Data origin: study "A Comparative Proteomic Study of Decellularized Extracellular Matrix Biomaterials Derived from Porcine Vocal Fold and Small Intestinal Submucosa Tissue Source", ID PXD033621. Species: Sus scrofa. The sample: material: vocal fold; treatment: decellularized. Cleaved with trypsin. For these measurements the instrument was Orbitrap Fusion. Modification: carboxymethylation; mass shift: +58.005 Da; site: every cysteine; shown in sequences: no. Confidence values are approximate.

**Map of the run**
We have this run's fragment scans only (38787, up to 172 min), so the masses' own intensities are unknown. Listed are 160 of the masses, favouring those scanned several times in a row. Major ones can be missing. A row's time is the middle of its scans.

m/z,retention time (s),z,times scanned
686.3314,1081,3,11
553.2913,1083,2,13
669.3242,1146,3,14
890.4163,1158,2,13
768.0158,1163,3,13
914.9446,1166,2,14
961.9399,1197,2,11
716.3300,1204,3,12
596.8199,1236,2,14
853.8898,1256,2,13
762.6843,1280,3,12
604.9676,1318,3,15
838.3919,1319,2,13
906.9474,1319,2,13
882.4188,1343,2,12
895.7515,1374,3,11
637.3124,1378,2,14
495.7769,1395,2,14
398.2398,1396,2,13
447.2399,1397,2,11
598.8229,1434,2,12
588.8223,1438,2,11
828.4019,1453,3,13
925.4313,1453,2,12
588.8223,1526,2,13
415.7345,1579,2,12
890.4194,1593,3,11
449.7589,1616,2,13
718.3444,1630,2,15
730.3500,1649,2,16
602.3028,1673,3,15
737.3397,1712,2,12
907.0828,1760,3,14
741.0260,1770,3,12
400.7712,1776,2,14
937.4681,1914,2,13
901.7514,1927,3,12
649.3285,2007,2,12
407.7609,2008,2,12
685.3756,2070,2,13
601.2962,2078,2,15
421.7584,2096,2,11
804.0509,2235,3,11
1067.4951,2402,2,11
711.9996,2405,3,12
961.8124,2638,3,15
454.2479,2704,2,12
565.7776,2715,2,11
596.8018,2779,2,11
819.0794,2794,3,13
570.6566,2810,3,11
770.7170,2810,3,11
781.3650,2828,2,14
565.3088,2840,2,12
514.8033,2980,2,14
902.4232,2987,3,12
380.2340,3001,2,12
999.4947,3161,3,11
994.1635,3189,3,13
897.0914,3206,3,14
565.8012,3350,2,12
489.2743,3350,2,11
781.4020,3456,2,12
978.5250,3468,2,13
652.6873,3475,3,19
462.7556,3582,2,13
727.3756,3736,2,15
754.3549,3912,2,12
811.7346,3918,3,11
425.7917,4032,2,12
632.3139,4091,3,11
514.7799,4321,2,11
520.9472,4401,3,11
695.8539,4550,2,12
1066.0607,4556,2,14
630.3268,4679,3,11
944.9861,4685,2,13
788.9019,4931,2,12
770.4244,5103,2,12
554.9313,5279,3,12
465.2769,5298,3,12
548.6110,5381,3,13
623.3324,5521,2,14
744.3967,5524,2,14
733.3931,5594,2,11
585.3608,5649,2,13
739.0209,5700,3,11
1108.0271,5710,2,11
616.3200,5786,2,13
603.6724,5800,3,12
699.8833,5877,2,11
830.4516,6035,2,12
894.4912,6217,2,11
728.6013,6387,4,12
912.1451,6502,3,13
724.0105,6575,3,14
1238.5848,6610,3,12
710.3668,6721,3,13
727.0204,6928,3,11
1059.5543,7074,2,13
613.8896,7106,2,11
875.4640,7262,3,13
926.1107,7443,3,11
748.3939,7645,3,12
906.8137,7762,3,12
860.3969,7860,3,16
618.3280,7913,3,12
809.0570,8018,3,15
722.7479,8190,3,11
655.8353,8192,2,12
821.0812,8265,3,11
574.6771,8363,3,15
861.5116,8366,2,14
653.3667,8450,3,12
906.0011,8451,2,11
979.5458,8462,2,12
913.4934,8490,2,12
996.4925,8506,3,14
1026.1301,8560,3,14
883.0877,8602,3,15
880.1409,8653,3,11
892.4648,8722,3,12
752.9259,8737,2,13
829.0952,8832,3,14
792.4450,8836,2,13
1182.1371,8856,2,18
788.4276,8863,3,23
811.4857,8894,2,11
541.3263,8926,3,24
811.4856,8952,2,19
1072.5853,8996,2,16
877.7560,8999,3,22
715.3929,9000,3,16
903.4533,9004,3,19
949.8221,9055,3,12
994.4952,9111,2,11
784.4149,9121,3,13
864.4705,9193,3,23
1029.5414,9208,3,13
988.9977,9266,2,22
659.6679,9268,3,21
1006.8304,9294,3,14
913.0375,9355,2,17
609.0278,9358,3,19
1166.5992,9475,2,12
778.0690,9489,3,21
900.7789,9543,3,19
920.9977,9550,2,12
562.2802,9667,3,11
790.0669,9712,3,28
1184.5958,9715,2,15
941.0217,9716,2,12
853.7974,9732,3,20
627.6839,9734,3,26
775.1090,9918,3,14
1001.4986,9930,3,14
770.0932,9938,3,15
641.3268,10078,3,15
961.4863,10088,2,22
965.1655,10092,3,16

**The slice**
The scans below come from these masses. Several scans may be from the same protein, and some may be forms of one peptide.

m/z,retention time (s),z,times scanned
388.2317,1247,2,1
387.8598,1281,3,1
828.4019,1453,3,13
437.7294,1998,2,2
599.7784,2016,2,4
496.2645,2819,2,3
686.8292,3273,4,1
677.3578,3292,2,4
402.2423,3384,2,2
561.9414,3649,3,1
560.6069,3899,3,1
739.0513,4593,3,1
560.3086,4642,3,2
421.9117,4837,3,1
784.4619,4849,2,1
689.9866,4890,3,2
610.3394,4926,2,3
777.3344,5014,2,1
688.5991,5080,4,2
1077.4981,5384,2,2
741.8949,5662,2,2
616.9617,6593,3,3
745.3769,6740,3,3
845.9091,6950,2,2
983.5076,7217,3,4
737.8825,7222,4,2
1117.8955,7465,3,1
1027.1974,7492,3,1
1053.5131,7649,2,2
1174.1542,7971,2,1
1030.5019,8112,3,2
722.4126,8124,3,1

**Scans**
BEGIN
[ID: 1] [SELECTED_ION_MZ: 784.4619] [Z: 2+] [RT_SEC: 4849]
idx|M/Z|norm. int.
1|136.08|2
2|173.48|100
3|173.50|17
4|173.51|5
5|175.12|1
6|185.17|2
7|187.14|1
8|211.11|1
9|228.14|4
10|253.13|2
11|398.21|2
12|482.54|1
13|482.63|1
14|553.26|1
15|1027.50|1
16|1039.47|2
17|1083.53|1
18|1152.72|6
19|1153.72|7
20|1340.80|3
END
Peaks accounted for: y1 (175.12), y10 (1152.72), y12 (1340.80), b2 (228.14), b2-17 (211.11), b4-18 (398.21), y10 isotope (1153.72)
Call: VQSTPLTIQVINVR [0.60]; else something else [0.40]
Protein: Desmoglein 3 (DSG3, A0A8D1Z3H4), if the peptide is right

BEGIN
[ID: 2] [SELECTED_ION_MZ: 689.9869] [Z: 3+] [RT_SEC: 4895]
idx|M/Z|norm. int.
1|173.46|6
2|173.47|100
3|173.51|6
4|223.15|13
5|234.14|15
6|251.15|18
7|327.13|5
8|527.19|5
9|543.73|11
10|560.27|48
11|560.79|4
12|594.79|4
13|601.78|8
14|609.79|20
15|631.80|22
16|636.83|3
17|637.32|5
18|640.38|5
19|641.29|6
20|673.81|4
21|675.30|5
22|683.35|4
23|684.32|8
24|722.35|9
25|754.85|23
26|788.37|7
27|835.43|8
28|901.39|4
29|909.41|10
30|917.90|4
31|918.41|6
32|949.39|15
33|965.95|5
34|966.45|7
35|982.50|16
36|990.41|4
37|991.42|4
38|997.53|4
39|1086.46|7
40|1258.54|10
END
Peaks accounted for: y2 (234.14), y5 (560.27), y6 (675.30), y7 (788.37), y8 (949.39), y9 (1086.46), y9^2 (543.73), y11^2 (673.81), y15^2 (909.41), y16^2 (965.95), b2 (251.15), b6 (722.35), b7 (835.43), b8 (982.50), b12^2 (754.85), b15^2 (917.90), a2 (223.15), prec-17^3 (684.32), int(DPN) (327.13), int(HCID) (527.19), b15^2 isotope (918.41), y16^2 isotope (966.45)
Call: HLNEIDLFHCIDPNDSK [0.99]
Protein: Prostaglandin E synthase 3 (A0A4X1W7V8)

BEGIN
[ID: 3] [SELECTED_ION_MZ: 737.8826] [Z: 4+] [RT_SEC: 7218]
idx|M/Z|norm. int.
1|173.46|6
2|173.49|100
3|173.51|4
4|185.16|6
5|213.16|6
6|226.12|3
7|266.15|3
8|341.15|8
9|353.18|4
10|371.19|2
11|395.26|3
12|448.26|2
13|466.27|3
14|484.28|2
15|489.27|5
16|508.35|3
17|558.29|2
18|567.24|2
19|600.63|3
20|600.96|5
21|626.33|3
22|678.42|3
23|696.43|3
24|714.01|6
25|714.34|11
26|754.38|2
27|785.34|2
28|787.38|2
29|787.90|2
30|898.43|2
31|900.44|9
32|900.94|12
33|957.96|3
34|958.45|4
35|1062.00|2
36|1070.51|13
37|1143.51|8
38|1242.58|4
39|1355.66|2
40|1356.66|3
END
Peaks accounted for: y5 (489.27), y6 (626.33), y7 (754.38), y10 (1143.51), y11 (1242.58), y12 (1355.66), y14^2 (787.38), y16^2 (900.44), y16^3 (600.63), y17^2 (957.96), y19^2 (1070.51), y19^3 (714.01), b2 (213.16), b7 (696.43), y19-17^2 (1062.00), b7-18 (678.42), a2 (185.16), int(PQD) (341.15), int(PSVS) (371.19), int(PSVSI) (484.28), int(PEAFL) (558.29), int(PQDPE) (567.24), y16^3 isotope (600.96), y19^3 isotope (714.34), y16^2 isotope (900.94), y12 isotope (1356.66)
Call: VLLPSVSIPQDPEAFLVCEVQHPSGTK [0.90]
Protein: Ig mu chain C region (A0A8D0SB03)

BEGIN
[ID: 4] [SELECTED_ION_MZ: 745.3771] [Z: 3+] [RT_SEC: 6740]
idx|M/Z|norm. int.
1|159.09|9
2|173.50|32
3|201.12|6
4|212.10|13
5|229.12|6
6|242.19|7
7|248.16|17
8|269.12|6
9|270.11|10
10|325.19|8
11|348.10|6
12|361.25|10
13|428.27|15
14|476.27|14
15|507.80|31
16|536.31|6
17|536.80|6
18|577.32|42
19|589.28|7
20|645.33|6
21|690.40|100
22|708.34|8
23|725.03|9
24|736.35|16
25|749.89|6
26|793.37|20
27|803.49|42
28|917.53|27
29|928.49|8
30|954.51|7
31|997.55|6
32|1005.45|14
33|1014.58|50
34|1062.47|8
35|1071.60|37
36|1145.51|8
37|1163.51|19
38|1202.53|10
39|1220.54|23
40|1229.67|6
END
Peaks accounted for: y2 (248.16), y3 (361.25), y4 (476.27), y5 (577.32), y6 (690.40), y7 (803.49), y8 (917.53), y9 (1014.58), y9^2 (507.80), y10 (1071.60), y10^2 (536.31), y12 (1229.67), y15^2 (749.89), b2 (242.19), b3 (428.27), b4 (589.28), b5 (736.35), b6 (793.37), b8 (1005.45), b9 (1062.47), b10 (1163.51), b11 (1220.54), y9-17 (997.55), b10-18 (1145.51), b11-18 (1202.53), int(DI-28) (201.12), int(PN) (212.10), int(DI) (229.12), int(GPN) (269.12), int(GPD) (270.11), int(PNI) (325.19), int(WC) (348.10), Imm-W (159.09)
Call: KIWCFGPDGTGPNILTDITK [0.99]
Protein: Elongation factor 2 (A0A8D1M3L4)

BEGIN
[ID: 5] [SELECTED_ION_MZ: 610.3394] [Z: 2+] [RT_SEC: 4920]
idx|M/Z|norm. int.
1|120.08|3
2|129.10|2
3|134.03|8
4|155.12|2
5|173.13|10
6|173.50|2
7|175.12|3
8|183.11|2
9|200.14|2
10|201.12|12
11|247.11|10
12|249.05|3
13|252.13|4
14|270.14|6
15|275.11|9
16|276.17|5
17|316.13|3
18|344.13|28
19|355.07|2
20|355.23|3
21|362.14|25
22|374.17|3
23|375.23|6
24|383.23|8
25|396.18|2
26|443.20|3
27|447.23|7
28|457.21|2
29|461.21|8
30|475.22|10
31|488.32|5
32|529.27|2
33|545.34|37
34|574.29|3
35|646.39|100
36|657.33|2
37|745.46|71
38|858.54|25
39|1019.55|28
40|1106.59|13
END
Peaks accounted for: y1 (175.12), y2 (276.17), y3 (375.23), y4 (488.32), y5 (545.34), y6 (646.39), y7 (745.46), y8 (858.54), y9 (1019.55), y10 (1106.59), b2 (201.12), b3 (362.14), b4 (475.22), b5 (574.29), b2-18 (183.11), b3-18 (344.13), b4-18 (457.21), b6-18 (657.33), a2 (173.13), a4 (447.23), int(CL-28) (247.11), int(SC) (249.05), int(CL) (275.11), int(CLV) (374.17), int(SCLV) (461.21)
Call: LSCLVTGLVTR [0.99]
Protein: Ig mu chain C region (A0A8D0SB03)

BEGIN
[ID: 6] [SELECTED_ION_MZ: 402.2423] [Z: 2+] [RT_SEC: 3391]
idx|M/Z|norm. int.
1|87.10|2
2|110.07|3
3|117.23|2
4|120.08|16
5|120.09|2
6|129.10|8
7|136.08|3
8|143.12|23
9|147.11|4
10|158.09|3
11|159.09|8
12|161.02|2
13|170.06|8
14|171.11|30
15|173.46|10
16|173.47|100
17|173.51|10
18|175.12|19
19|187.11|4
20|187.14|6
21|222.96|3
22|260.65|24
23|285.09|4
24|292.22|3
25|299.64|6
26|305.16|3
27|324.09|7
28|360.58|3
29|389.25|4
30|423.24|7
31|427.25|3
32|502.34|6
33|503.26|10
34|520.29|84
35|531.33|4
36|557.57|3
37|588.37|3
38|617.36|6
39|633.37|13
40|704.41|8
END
Peaks accounted for: y1 (175.12), y3 (423.24), y4 (520.29), y4^2 (260.65), y5 (633.37), b2 (171.11), y1-17 (158.09), y4-17 (503.26), a2 (143.12), Imm-F (120.08)
Call: GLIPFTR [0.65]; else something else [0.35]
Protein: Sodium channel protein type 7 subunit alpha (SCN7A, I3LH33), if the peptide is right

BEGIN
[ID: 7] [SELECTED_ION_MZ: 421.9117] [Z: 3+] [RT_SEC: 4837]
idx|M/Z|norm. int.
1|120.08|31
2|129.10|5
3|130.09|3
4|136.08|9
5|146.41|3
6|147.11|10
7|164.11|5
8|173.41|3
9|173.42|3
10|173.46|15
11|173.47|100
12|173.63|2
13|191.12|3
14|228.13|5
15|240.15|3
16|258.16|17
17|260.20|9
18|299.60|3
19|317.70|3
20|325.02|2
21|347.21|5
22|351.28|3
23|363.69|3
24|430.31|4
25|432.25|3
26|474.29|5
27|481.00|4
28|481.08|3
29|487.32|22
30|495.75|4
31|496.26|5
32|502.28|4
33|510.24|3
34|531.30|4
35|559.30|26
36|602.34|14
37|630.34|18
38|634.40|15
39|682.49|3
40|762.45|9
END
Peaks accounted for: y1 (147.11), y2 (260.20), y4 (430.31), y5 (487.32), y6 (634.40), y6^2 (317.70), y8 (762.45), b2 (258.16), b4 (502.28), b5 (559.30), b6 (630.34), y1-18 (129.10), y1-17 (130.09), b2-18 (240.15), a4 (474.29), a5 (531.30), a6 (602.34), int(GGL) (228.13), Imm-F (120.08)
Call: RTPFGAFGGLLK [0.99]
Protein: Acetyl-CoA acyltransferase 2 (ACAA2, A0A8D0NUH5)

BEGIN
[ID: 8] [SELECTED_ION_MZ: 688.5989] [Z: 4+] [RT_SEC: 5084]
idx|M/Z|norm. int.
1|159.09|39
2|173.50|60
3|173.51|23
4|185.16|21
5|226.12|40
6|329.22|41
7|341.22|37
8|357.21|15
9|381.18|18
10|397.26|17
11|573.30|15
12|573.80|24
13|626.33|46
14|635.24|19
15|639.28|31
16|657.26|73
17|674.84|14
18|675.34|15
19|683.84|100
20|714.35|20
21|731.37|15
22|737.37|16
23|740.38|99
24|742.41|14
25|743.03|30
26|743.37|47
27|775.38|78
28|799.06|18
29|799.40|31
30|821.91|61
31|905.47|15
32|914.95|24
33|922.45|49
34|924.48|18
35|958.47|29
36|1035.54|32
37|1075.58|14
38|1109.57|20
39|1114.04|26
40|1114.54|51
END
Peaks accounted for: y3 (397.26), y11^2 (626.33), y12^2 (683.84), y13^2 (740.38), y14^2 (821.91), y15^2 (914.95), y16^2 (958.47), y19^2 (1114.04), y19^3 (743.03), y21^3 (799.06), b4 (357.21), b11 (1109.57), y12-18^2 (674.84), y13-18^2 (731.37), b3-18 (226.12), b10-18 (905.47), a4 (329.22), int(PAPD) (381.18), Imm-W (159.09), y12-18^2 isotope (675.34), y19^3 isotope (743.37), y21^3 isotope (799.40), y19^2 isotope (1114.54)
Call: VSGLPAPDVSWYLN(+0.98)GRPVQSDDLHK [0.90]
Protein: Myotilin (MYOT, A0A8D1LJR6)

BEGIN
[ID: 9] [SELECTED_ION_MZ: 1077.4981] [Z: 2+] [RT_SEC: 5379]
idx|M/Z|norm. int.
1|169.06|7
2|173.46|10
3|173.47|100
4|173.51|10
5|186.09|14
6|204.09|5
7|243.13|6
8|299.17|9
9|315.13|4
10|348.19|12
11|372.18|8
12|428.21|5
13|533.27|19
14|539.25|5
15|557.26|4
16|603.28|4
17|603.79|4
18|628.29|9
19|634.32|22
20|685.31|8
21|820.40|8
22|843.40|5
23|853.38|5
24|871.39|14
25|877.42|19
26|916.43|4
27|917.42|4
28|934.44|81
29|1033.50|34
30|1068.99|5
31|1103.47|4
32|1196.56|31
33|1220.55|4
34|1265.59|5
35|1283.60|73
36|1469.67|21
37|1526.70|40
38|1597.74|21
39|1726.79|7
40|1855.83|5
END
Peaks accounted for: y4 (348.19), y6 (533.27), y7 (634.32), y8 (820.40), y9 (877.42), y10 (934.44), y11 (1033.50), y12 (1196.56), y13 (1283.60), y14 (1469.67), y15 (1526.70), y16 (1597.74), y18 (1855.83), b2 (186.09), b3 (299.17), b4 (428.21), b5 (557.26), b6 (628.29), b7 (685.31), b8 (871.39), b11 (1220.55), y10-18 (916.43), y13-18 (1265.59), b2-17 (169.06), b5-18 (539.25), b8-18 (853.38), b10-18 (1103.47), a8 (843.40), prec-17^2 (1068.99), int(IE) (243.13), int(IEE) (372.18)
Call: GQIEEAGWSYVGGWTGQGGSK [0.99]
Protein: ATP-dependent 6-phosphofructokinase, muscle type (PFKM, Q2HYU2)

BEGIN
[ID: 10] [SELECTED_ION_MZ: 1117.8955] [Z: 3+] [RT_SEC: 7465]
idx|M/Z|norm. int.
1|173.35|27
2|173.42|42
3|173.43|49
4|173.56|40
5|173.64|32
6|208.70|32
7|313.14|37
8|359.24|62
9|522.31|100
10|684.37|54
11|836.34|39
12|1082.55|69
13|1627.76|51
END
Peaks accounted for: y3 (359.24), y4 (522.31), y10 (1082.55), y15 (1627.76), b8 (684.37)
Call: AALSAGNVSPETIDSVIVGNVM(+15.99)QSSSDAIYLAR [0.60]; else something else [0.40]
Protein: Acetyl-CoA acyltransferase 2 (ACAA2, A0A8D0NUH5), if the peptide is right

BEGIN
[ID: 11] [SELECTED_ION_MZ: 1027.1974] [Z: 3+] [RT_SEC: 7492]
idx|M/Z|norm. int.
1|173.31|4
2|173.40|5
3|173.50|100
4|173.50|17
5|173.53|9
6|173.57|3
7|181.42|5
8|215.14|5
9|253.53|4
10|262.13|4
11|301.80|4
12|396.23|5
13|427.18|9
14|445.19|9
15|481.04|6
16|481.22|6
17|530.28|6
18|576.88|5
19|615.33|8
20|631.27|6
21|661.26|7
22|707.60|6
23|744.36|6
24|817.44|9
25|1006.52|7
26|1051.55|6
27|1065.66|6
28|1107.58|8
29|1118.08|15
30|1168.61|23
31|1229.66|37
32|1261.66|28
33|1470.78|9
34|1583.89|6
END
Peaks accounted for: y8 (817.44), y12 (1229.66), y12^2 (615.33), y14 (1470.78), y15 (1583.89), y21^2 (1118.08), y22^2 (1168.61), y23^2 (1261.66), b4 (445.19), b6 (744.36), b4-18 (427.18), a2 (215.14)
Call: LEDSLWTGLTDQHIQIPMAITAENLAAK [0.90]
Protein: Acetyl-CoA acyltransferase 2 (ACAA2, A0A8D0NUH5)

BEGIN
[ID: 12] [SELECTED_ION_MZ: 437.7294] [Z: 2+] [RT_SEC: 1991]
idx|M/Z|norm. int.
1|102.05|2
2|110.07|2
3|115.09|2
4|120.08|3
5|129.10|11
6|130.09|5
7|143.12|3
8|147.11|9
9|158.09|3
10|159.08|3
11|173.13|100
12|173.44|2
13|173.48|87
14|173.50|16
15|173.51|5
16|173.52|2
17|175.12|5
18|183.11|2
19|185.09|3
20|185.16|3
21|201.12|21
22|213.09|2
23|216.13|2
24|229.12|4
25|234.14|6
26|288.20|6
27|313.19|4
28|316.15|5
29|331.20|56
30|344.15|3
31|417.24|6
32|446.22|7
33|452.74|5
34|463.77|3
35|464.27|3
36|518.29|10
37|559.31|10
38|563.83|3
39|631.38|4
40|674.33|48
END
Peaks accounted for: y1 (147.11), y2 (234.14), y3 (331.20), y4 (446.22), y5 (559.31), y6 (674.33), b2 (201.12), b3 (316.15), y1-18 (129.10), y1-17 (130.09), y2-18 (216.13), y3-18 (313.19), b2-18 (183.11), a2 (173.13), int(PS) (185.09), int(DP) (213.09), int(LD) (229.12), int(DLD) (344.15)
Call: SLDLDPSK [0.99]
Protein: Acetyl-CoA acyltransferase 2 (ACAA2, A0A8D0NUH5)

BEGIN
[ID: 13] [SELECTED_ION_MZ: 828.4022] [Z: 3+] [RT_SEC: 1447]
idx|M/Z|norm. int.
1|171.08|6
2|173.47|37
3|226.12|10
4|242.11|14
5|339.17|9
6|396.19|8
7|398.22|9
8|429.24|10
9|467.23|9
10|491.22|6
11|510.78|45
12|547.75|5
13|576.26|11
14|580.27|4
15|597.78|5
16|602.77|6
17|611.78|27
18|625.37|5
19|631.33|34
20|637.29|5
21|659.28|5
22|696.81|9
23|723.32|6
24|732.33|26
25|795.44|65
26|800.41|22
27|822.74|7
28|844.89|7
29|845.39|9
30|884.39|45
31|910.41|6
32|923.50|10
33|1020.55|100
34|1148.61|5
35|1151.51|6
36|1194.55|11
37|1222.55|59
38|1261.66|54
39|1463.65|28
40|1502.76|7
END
Peaks accounted for: y10 (1151.51), y10^2 (576.26), y11 (1222.55), y11^2 (611.78), y11-18^2 (602.77), y16-17^2 (845.39)
Call: ELFNSVSGLNISADNEADFLAEK [0.35]; else something else [0.65]
Protein: Serine/threonine-protein kinase RIO3 (RIOK3, A0A8D0YSB8), if the peptide is right

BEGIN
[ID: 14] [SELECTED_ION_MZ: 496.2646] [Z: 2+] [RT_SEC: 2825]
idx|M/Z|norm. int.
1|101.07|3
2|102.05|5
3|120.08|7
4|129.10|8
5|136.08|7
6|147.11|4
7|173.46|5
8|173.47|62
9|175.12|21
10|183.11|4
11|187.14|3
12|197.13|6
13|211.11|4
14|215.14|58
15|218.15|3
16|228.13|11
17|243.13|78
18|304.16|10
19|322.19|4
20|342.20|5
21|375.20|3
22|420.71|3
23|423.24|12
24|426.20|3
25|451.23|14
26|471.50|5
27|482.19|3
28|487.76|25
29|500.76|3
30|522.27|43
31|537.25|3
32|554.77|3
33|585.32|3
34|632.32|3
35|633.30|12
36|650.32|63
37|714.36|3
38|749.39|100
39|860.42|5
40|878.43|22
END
Peaks accounted for: y1 (175.12), y2 (304.16), y3 (451.23), y4 (522.27), y5 (650.32), y6 (749.39), y6^2 (375.20), y7 (878.43), b2 (243.13), b3 (342.20), y5-18 (632.32), y5-17 (633.30), y7-18 (860.42), a2 (215.14), prec-17^2 (487.76), int(VQ) (228.13), Imm-Q (101.07), Imm-E (102.05), Imm-F (120.08)
Call: LEVQAFER [0.99]
Protein: Calsequestrin (A0A8D0UHZ0)

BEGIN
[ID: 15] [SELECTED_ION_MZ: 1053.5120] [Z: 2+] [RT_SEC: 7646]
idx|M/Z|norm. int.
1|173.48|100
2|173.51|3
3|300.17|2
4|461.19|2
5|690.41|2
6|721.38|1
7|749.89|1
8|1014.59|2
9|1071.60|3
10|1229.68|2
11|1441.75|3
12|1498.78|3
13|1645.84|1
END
Relative to scan 4, this peptide measures about 128.10 Da lighter. The peaks in common include scan 4's y6, y9, y10, y12 and y15^2. Shifted by that mass: that scan's b3 to 300.17 (b2 here), b4 to 461.19 (b3 here).
Peaks accounted for: y6 (690.41), y9 (1014.59), y10 (1071.60), y12 (1229.68), y14 (1441.75), y14^2 (721.38), y15 (1498.78), y15^2 (749.89), y16 (1645.84), b2 (300.17), b3 (461.19)
Call: IWCFGPDGTGPNILTDITK [0.90]
Protein: Elongation factor 2 (A0A8D1M3L4)

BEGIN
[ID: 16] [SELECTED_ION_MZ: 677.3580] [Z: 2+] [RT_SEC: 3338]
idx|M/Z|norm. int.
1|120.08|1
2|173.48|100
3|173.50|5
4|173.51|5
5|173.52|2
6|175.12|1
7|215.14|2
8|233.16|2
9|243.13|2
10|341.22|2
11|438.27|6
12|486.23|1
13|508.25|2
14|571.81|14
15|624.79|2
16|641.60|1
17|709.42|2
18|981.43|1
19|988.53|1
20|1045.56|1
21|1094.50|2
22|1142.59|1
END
Peaks accounted for: y3 (341.22), y4 (438.27), y7 (709.42), b2 (243.13), a2 (215.14)
Call: LECQISAIPPPK [0.90]
Protein: Myotilin (MYOT, A0A8D1LJR6)

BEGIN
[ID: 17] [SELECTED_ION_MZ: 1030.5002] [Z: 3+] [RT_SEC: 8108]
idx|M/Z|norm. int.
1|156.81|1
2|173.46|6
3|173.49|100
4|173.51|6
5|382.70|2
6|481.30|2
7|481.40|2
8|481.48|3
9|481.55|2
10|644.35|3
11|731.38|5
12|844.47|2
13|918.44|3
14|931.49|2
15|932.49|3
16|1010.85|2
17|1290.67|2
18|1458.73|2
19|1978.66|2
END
Peaks accounted for: y6 (644.35), y7 (731.38), y8 (844.47), y9 (931.49), y12 (1290.67), y14 (1458.73), b9 (918.44), y9 isotope (932.49)
Call: M(+15.99)GVEAVMALLEGTPDTPACVVSLSGNQAVR [0.30]; else MGVEAVM(+15.99)ALLEGTPDTPACVVSLSGNQAVR [0.30]; else something else [0.40]
The site of the modification is ambiguous.
Protein: ATP-dependent 6-phosphofructokinase, muscle type (PFKM, Q2HYU2), if the peptide is right

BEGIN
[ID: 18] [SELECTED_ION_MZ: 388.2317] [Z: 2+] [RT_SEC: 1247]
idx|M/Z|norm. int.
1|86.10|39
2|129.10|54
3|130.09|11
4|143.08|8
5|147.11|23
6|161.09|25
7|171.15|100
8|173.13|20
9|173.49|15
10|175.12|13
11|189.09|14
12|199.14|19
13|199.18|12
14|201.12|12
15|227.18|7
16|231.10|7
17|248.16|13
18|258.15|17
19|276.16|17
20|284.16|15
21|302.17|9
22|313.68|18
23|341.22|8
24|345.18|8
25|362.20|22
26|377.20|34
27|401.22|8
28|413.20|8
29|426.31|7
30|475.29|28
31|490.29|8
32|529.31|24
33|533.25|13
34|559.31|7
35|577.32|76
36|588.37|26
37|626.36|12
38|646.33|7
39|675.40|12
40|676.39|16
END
Peaks accounted for: y1 (147.11), y2 (276.16), y3 (377.20), y4 (490.29), y5 (577.32), y6 (676.39), b2 (199.14), y1-18 (129.10), y1-17 (130.09), y2-18 (258.15), y5-18 (559.31), a2 (171.15), int(SL-28) (173.13), int(SL) (201.12), int(TE) (231.10), int(SLT-18) (284.16), int(SLT) (302.17), Imm-L/I (86.10)
Call: VVSLTEK [0.99]
Protein: Calsequestrin (A0A8D0UHZ0)

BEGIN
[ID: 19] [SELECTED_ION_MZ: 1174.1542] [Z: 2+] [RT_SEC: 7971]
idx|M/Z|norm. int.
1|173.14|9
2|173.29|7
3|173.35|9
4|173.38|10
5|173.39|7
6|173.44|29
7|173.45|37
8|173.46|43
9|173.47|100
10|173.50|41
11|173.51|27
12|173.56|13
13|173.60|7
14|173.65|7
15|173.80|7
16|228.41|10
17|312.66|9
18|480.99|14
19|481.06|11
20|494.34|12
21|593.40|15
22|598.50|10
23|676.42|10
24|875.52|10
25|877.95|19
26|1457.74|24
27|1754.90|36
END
Peaks accounted for: y15 (1457.74), y18 (1754.90), y18^2 (877.95), b6 (593.40)
Call: LGVPLLPLSPEVYLGAAEAPGAGR [0.60]; else something else [0.40]
Protein: Malonate--CoA ligase ACSF3, mitochondrial (ACSF3, A0A286ZYB0), if the peptide is right

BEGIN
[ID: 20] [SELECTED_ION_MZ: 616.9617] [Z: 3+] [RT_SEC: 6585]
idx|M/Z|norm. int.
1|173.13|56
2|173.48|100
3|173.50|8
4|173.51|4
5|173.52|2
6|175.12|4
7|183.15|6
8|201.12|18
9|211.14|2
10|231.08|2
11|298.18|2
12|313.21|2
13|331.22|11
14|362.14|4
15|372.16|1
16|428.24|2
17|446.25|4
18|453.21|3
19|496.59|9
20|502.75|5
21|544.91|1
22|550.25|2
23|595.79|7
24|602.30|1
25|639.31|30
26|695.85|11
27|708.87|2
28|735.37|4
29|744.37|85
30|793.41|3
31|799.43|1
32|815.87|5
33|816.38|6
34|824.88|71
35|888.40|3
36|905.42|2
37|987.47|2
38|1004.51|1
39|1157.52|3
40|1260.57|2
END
Peaks accounted for: y1 (175.12), y2 (331.22), y3 (446.25), y7 (905.42), y7^2 (453.21), y8^2 (502.75), y9^2 (595.79), y10^2 (639.31), y11^2 (695.85), y12^2 (744.37), y12^3 (496.59), y13^2 (824.88), y13^3 (550.25), b2 (201.12), b3 (362.14), y2-18 (313.21), y3-18 (428.24), y7-17 (888.40), y8-17 (987.47), y10-17 (1260.57), y12-18^2 (735.37), y13-18^2 (815.87), a2 (173.13), int(PI-28) (183.15), int(PI) (211.14), int(PIS) (298.18), int(LCP) (372.16), y13-18^2 isotope (816.38)
Call: SLCPISWVSAWDDRR [0.99]
Protein: a variant or close relative of Cytochrome c oxidase subunit (COX6B, A1XQT1)

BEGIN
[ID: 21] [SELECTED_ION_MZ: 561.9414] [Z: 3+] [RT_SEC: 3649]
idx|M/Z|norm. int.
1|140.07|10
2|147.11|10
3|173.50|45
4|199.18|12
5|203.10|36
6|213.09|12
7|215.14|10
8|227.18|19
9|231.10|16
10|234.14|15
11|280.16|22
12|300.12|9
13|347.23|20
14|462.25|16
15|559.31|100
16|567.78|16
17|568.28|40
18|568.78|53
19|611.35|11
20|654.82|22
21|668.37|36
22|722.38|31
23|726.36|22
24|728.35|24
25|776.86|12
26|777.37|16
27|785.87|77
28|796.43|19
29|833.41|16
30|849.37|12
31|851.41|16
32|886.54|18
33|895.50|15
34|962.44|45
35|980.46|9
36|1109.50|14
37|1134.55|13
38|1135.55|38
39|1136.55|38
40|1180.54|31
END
Peaks accounted for: none made
Call: unidentified

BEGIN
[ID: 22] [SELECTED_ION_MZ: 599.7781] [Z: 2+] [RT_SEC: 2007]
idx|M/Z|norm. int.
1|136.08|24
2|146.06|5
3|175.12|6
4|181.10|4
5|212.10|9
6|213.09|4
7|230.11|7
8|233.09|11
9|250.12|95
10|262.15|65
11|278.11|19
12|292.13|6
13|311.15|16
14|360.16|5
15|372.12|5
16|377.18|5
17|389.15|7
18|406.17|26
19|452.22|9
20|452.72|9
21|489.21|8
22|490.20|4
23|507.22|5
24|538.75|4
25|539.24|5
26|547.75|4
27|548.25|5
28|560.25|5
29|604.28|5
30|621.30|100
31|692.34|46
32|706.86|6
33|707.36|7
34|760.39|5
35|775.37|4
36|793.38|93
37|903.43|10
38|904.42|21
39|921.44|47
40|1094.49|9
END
Peaks accounted for: y1 (175.12), y2 (262.15), y3 (377.18), y5 (621.30), y5^2 (311.15), y6 (692.34), y7 (793.38), y8 (921.44), b2 (278.11), b3 (406.17), b4 (507.22), y5-17 (604.28), y7-18 (775.37), y8-18 (903.43), y8-17 (904.42), y8-18^2 (452.22), b3-17 (389.15), b4-18 (489.21), b5-18 (560.25), a2 (250.12), int(QT-18) (212.10), int(QT) (230.11), int(YQ) (292.13), int(PFD) (360.16), Imm-Y (136.08), y8-18^2 isotope (452.72)
Call: NYQTAPFDSR [0.99]
Protein: Cytochrome c oxidase subunit (COX6B, A1XQT1)

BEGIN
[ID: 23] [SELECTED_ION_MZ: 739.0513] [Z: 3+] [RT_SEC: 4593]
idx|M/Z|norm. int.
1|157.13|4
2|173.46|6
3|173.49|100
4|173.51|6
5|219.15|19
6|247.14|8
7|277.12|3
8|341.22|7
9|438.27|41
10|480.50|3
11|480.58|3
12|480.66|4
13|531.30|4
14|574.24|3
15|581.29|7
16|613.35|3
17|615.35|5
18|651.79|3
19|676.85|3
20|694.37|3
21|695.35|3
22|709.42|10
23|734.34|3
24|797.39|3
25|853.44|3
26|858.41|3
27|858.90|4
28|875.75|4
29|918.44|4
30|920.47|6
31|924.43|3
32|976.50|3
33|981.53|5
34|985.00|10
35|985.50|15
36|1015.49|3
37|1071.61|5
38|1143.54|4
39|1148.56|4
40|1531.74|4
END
Compared with scan 16, this peptide measures about 861.43 Da heavier. Shared peaks include that scan's y3, y4 and y7.
Peaks accounted for: y3 (341.22), y4 (438.27), y7 (709.42), y17^2 (920.47), y18^2 (985.00), b2 (247.14), b7 (734.34), b14^2 (797.39), y18-17^2 (976.50), a2 (219.15), y18^2 isotope (985.50)
Call: VFEGDSVKLECQISAIPPPK [0.90]
Protein: Myotilin (MYOT, A0A8D1LJR6)

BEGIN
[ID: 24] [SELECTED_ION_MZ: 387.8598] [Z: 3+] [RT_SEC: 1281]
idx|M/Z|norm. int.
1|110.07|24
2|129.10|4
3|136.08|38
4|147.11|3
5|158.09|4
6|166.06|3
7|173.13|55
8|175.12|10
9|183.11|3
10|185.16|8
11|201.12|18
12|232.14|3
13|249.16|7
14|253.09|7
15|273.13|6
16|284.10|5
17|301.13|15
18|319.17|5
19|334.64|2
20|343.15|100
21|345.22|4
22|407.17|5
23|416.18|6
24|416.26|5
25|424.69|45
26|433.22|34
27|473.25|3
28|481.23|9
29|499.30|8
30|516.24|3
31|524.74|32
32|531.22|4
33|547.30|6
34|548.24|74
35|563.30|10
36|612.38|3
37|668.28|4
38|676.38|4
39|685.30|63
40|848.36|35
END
Peaks accounted for: y1 (175.12), y2 (232.14), y3 (319.17), y4 (433.22), y5 (548.24), y6 (685.30), y6^2 (343.15), y7 (848.36), y7^2 (424.69), y8^2 (481.23), y9^2 (524.74), b2 (201.12), y1-17 (158.09), y5-17 (531.22), y6-17 (668.28), y6-17^2 (334.64), y7-17^2 (416.18), y9-17^2 (516.24), b2-18 (183.11), a2 (173.13), int(HD) (253.09), int(YH-28) (273.13), int(YH) (301.13), Imm-H (110.07), Imm-Y (136.08)
Call: ISLYHDNSGR [0.99]
Protein: Myotilin (MYOT, A0A8D1LJR6)

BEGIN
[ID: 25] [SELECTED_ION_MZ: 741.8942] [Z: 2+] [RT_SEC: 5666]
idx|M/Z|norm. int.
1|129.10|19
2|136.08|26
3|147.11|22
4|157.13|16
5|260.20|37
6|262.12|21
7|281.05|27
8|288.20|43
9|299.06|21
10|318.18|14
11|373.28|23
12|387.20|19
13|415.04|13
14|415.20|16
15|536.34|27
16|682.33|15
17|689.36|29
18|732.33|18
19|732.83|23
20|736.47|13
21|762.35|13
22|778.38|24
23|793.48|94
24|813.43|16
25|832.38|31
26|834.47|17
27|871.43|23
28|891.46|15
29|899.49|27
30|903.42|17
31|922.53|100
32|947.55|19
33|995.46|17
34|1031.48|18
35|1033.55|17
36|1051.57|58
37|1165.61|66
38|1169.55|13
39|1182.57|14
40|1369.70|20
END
Peaks accounted for: y1 (147.11), y2 (260.20), y3 (373.28), y4 (536.34), y6 (736.47), y7 (793.48), y8 (922.53), y9 (1051.57), y10 (1165.61), y12 (1369.70), b3 (318.18), y1-18 (129.10), y9-18 (1033.55), b4-17 (415.20), int(FN) (262.12), Imm-Y (136.08)
Call: LGFNEEGSLYILK [0.99]
Protein: Calsequestrin (A0A8D0UHZ0)
Further peaks fit a co-eluting peptide: SSVKTLAFLFTGAAGADAEAGGGK [z=3] - y10 (832.38), b8 (834.47), y11 (903.42), y13 (1031.48)

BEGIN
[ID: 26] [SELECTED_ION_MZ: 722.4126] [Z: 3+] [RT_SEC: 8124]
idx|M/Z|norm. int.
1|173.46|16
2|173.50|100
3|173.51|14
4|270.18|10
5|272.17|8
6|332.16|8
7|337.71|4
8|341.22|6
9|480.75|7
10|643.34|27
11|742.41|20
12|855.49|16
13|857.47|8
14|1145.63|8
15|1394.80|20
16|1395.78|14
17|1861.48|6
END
Peaks accounted for: y2 (272.17), y5 (643.34), y6 (742.41), y7 (855.49), y12 (1394.80), b3 (270.18), b4 (341.22), int(APY) (332.16)
Call: GVLAPYAVPSELLLVEEIPR [0.90]
Protein: Malonate--CoA ligase ACSF3, mitochondrial (ACSF3, A0A286ZYB0)

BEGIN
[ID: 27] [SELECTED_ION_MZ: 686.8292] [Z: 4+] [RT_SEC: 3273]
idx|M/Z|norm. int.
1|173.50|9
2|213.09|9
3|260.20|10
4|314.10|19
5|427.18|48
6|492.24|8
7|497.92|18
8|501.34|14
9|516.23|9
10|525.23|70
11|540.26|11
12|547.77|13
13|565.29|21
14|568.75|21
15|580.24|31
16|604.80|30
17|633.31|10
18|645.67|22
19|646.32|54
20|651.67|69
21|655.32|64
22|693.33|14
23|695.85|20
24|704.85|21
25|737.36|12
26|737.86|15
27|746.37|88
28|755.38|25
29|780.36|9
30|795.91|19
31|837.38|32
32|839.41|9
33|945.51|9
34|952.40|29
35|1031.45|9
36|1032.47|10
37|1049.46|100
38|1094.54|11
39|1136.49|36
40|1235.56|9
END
Peaks accounted for: y6 (580.24), y7 (693.33), y8 (780.36), y9 (837.38), y10 (952.40), y11 (1049.46), y11^2 (525.23), y12 (1136.49), y12^2 (568.75), y13 (1235.56), b10 (1094.54), b10^2 (547.77), b11^2 (604.80), b12^2 (655.32), b13^2 (704.85), b14^2 (755.38), y11-18 (1031.45), y11-18^2 (516.23), b12-18^2 (646.32), b13-18^2 (695.85), b14-18^2 (746.37), b15-18^2 (795.91), int(PD) (213.09)
Call: TNHIGHTGYLNTVTVSPDGSLCASGGK [0.90]
Protein: Small ribosomal subunit protein RACK1 (RACK1, P63246)

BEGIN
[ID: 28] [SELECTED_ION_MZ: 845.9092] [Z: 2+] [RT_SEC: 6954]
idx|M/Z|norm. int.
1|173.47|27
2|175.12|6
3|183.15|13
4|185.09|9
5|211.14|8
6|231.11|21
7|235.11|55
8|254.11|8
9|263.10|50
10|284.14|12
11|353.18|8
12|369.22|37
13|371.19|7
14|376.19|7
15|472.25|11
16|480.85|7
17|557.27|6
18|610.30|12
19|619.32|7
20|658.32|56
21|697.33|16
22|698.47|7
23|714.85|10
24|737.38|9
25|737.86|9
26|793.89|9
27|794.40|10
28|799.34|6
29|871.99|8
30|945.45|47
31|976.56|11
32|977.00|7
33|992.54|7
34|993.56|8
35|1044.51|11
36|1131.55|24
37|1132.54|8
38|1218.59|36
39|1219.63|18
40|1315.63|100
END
Peaks accounted for: y4 (610.30), y5 (697.33), y7 (945.45), y8 (1044.51), y9 (1131.55), y10 (1218.59), y11 (1315.63), y11^2 (658.32), b2 (263.10), b3 (376.19), y9-18^2 (557.27), a2 (235.11), int(LP-28) (183.15), int(PS) (185.09), int(LP) (211.14)
Call: DFLPSSVTFSWNYK [0.99]
Protein: Ig mu chain C region (A0A8D0SB03)

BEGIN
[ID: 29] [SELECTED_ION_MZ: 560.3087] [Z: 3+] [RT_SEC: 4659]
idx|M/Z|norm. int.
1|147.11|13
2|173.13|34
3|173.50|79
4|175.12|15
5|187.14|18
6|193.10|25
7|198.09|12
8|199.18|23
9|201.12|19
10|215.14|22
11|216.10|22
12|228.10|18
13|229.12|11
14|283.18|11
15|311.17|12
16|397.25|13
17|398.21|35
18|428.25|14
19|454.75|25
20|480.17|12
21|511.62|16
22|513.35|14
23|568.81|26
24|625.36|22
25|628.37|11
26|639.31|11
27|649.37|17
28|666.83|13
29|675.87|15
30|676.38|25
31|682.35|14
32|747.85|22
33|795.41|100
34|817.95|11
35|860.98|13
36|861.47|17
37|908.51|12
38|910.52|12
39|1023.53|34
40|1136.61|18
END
Peaks accounted for: y1 (175.12), y7 (795.41), y7^2 (398.21), y8 (908.51), y8^2 (454.75), y9 (1023.53), y10 (1136.61), y10^2 (568.81), y11^2 (625.36), y12^2 (675.87), b3 (216.10), b3-18 (198.09), b4-18 (311.17), int(SL-28) (173.13), int(LT-28) (187.14), int(SL) (201.12), int(LT) (215.14), int(ID) (229.12)
Call: GASLTLIDLPGHESLR [0.99]
Protein: Signal recognition particle receptor subunit beta (A0A8D1UFE7)

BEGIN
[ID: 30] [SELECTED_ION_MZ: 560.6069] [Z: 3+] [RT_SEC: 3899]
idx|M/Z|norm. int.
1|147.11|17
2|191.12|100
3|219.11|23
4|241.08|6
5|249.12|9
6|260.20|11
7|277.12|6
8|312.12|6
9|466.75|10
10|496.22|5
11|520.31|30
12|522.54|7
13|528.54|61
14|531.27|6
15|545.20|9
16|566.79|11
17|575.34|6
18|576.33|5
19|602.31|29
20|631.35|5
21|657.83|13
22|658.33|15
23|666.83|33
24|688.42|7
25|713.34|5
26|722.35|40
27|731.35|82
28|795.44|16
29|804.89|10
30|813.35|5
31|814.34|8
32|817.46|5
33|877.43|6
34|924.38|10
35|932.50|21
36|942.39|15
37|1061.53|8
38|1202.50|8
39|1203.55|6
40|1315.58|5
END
Peaks accounted for: y1 (147.11), y2 (260.20), y4 (520.31), y6 (795.44), y7 (932.50), y7^2 (466.75), y8 (1061.53), y8^2 (531.27), y9^2 (566.79), y10^2 (602.31), y11^2 (666.83), y12^2 (731.35), y13^2 (804.89), b2 (219.11), y5-17 (631.35), y11-18^2 (657.83), y12-18^2 (722.35), a2 (191.12), int(FE-28) (249.12), int(FE) (277.12), y11-18^2 isotope (658.33)
Call: AFEEAAEHFQPYIK [0.99]
Protein: Calsequestrin (A0A8D0UHZ0)

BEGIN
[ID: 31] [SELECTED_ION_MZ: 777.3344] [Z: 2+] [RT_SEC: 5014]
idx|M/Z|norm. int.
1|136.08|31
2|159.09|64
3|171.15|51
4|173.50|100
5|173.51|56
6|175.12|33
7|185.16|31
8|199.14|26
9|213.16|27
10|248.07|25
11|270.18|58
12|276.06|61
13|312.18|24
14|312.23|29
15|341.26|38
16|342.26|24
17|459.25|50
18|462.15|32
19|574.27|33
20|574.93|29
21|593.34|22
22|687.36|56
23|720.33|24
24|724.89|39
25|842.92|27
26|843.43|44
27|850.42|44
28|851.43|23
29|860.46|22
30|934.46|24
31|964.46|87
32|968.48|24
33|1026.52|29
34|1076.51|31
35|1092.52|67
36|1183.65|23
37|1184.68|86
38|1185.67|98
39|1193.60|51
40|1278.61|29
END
Peaks accounted for: y1 (175.12), y2 (312.18), y3 (459.25), y4 (574.27), y5 (687.36), y6 (850.42), y7 (964.46), y8 (1092.52), y9 (1278.61), b2 (276.06), b3 (462.15), a2 (248.07), Imm-Y (136.08), Imm-W (159.09)
Call: NCWQNYLDFHR [0.99]
Protein: Cytochrome c oxidase subunit (COX6B, A1XQT1)

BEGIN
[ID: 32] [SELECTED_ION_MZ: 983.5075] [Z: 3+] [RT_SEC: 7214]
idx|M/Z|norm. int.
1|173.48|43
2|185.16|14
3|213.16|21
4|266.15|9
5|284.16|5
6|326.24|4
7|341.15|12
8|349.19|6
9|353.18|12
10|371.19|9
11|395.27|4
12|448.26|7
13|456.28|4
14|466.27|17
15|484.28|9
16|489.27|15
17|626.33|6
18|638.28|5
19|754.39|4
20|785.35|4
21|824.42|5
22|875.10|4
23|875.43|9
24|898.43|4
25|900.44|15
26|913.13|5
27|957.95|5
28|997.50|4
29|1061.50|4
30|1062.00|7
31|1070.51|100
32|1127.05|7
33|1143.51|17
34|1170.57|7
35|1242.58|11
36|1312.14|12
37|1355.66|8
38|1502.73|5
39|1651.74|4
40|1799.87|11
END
Same neutral mass as scan 3, at another charge and at about the same time. Recurring here: that scan's y6, y7, y10, y11, y12, y16^2, y17^2 and y19^2.
Peaks accounted for: y5 (489.27), y6 (626.33), y7 (754.39), y10 (1143.51), y11 (1242.58), y12 (1355.66), y13 (1502.73), y16 (1799.87), y16^2 (900.44), y17^2 (957.95), y19^2 (1070.51), y20^2 (1127.05), y21^2 (1170.57), y24^2 (1312.14), y24^3 (875.10), b2 (213.16), b3 (326.24), y19-18^2 (1061.50), y19-17^2 (1062.00), a2 (185.16), int(PSV-18) (266.15), int(PSV) (284.16), int(PQD) (341.15), int(PSVS) (371.19), int(PSVSI) (484.28), int(PQDPEA) (638.28), y24^3 isotope (875.43)
Call: VLLPSVSIPQDPEAFLVCEVQHPSGTK [0.99]
Protein: Ig mu chain C region (A0A8D0SB03)

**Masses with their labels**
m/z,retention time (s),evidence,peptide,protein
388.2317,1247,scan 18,VVSLTEK,Calsequestrin (A0A8D0UHZ0)
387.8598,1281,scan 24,ISLYHDNSGR,MYOT
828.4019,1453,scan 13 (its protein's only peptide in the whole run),ELFNSVSGLNISADNEADFLAEK (only a guess),"RIOK3, if the peptide is right (rests on one peptide)"
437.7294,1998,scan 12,SLDLDPSK,ACAA2
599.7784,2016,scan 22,NYQTAPFDSR,COX6B
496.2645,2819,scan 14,LEVQAFER,Calsequestrin (A0A8D0UHZ0)
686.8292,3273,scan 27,TNHIGHTGYLNTVTVSPDGSLCASGGK,RACK1
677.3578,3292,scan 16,LECQISAIPPPK,MYOT
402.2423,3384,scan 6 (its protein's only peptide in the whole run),GLIPFTR (uncertain),"SCN7A, if the peptide is right (rests on one peptide)"
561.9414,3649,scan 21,unknown,-
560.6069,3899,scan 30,AFEEAAEHFQPYIK,Calsequestrin (A0A8D0UHZ0)
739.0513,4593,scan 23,VFEGDSVKLECQISAIPPPK,MYOT
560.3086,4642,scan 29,GASLTLIDLPGHESLR,Signal recognition particle receptor subunit beta (A0A8D1UFE7)
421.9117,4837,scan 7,RTPFGAFGGLLK,ACAA2
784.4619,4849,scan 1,VQSTPLTIQVINVR (uncertain),"DSG3, if the peptide is right"
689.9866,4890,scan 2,HLNEIDLFHCIDPNDSK,Prostaglandin E synthase 3 (A0A4X1W7V8)
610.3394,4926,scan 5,LSCLVTGLVTR,Ig mu chain C region (A0A8D0SB03)
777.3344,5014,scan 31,NCWQNYLDFHR,COX6B
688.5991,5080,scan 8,VSGLPAPDVSWYLN(+0.98)GRPVQSDDLHK,MYOT
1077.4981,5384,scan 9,GQIEEAGWSYVGGWTGQGGSK,PFKM
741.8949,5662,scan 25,LGFNEEGSLYILK,Calsequestrin (A0A8D0UHZ0)
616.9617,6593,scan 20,SLCPISWVSAWDDRR,a variant or close relative of COX6B
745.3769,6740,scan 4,KIWCFGPDGTGPNILTDITK,Elongation factor 2 (A0A8D1M3L4)
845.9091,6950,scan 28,DFLPSSVTFSWNYK,Ig mu chain C region (A0A8D0SB03)
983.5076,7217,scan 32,VLLPSVSIPQDPEAFLVCEVQHPSGTK,Ig mu chain C region (A0A8D0SB03)
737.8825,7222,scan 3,VLLPSVSIPQDPEAFLVCEVQHPSGTK,Ig mu chain C region (A0A8D0SB03)
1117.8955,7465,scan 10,AALSAGNVSPETIDSVIVGNVM(+15.99)QSSSDAIYLAR (uncertain),"ACAA2, if the peptide is right"
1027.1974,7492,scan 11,LEDSLWTGLTDQHIQIPMAITAENLAAK,ACAA2
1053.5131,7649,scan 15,IWCFGPDGTGPNILTDITK,Elongation factor 2 (A0A8D1M3L4)
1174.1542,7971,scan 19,LGVPLLPLSPEVYLGAAEAPGAGR (uncertain),"ACSF3, if the peptide is right"
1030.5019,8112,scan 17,M(+15.99)GVEAVMALLEGTPDTPACVVSLSGNQAVR (only a guess),"PFKM, if the peptide is right"
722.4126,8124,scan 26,GVLAPYAVPSELLLVEEIPR,ACSF3

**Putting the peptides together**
- Scans 3, 5, 28 and 32: 3 peptides of Ig mu chain C region (A0A8D0SB03). These scans cover residues 102-115, 143-169 and 313-323 of its 526 residues.
- Scans 4 and 15: 2 peptides of Elongation factor 2 (A0A8D1M3L4). These scans cover residues 675-694 of its 885 residues.
- Scans 7, 11 and 12: 3 peptides of Acetyl-CoA acyltransferase 2 (ACAA2, A0A8D0NUH5). These scans cover residues 14-25, 144-171 and 333-340 of its 398 residues. Scan 10 may belong here too.
- Scans 8, 16, 23 and 24: 4 peptides of Myotilin (MYOT, A0A8D1LJR6). These scans cover residues 411-435, 498-517 and 534-543 of its 636 residues.
- Scans 14, 18, 25 and 30: 4 peptides of Calsequestrin (A0A8D0UHZ0). These scans cover residues 34-40, 106-118, 153-160 and 181-194 of its 409 residues.
- Scans 20, 22 and 31: 3 peptides of Cytochrome c oxidase subunit (COX6B, A1XQT1) or of its close relatives.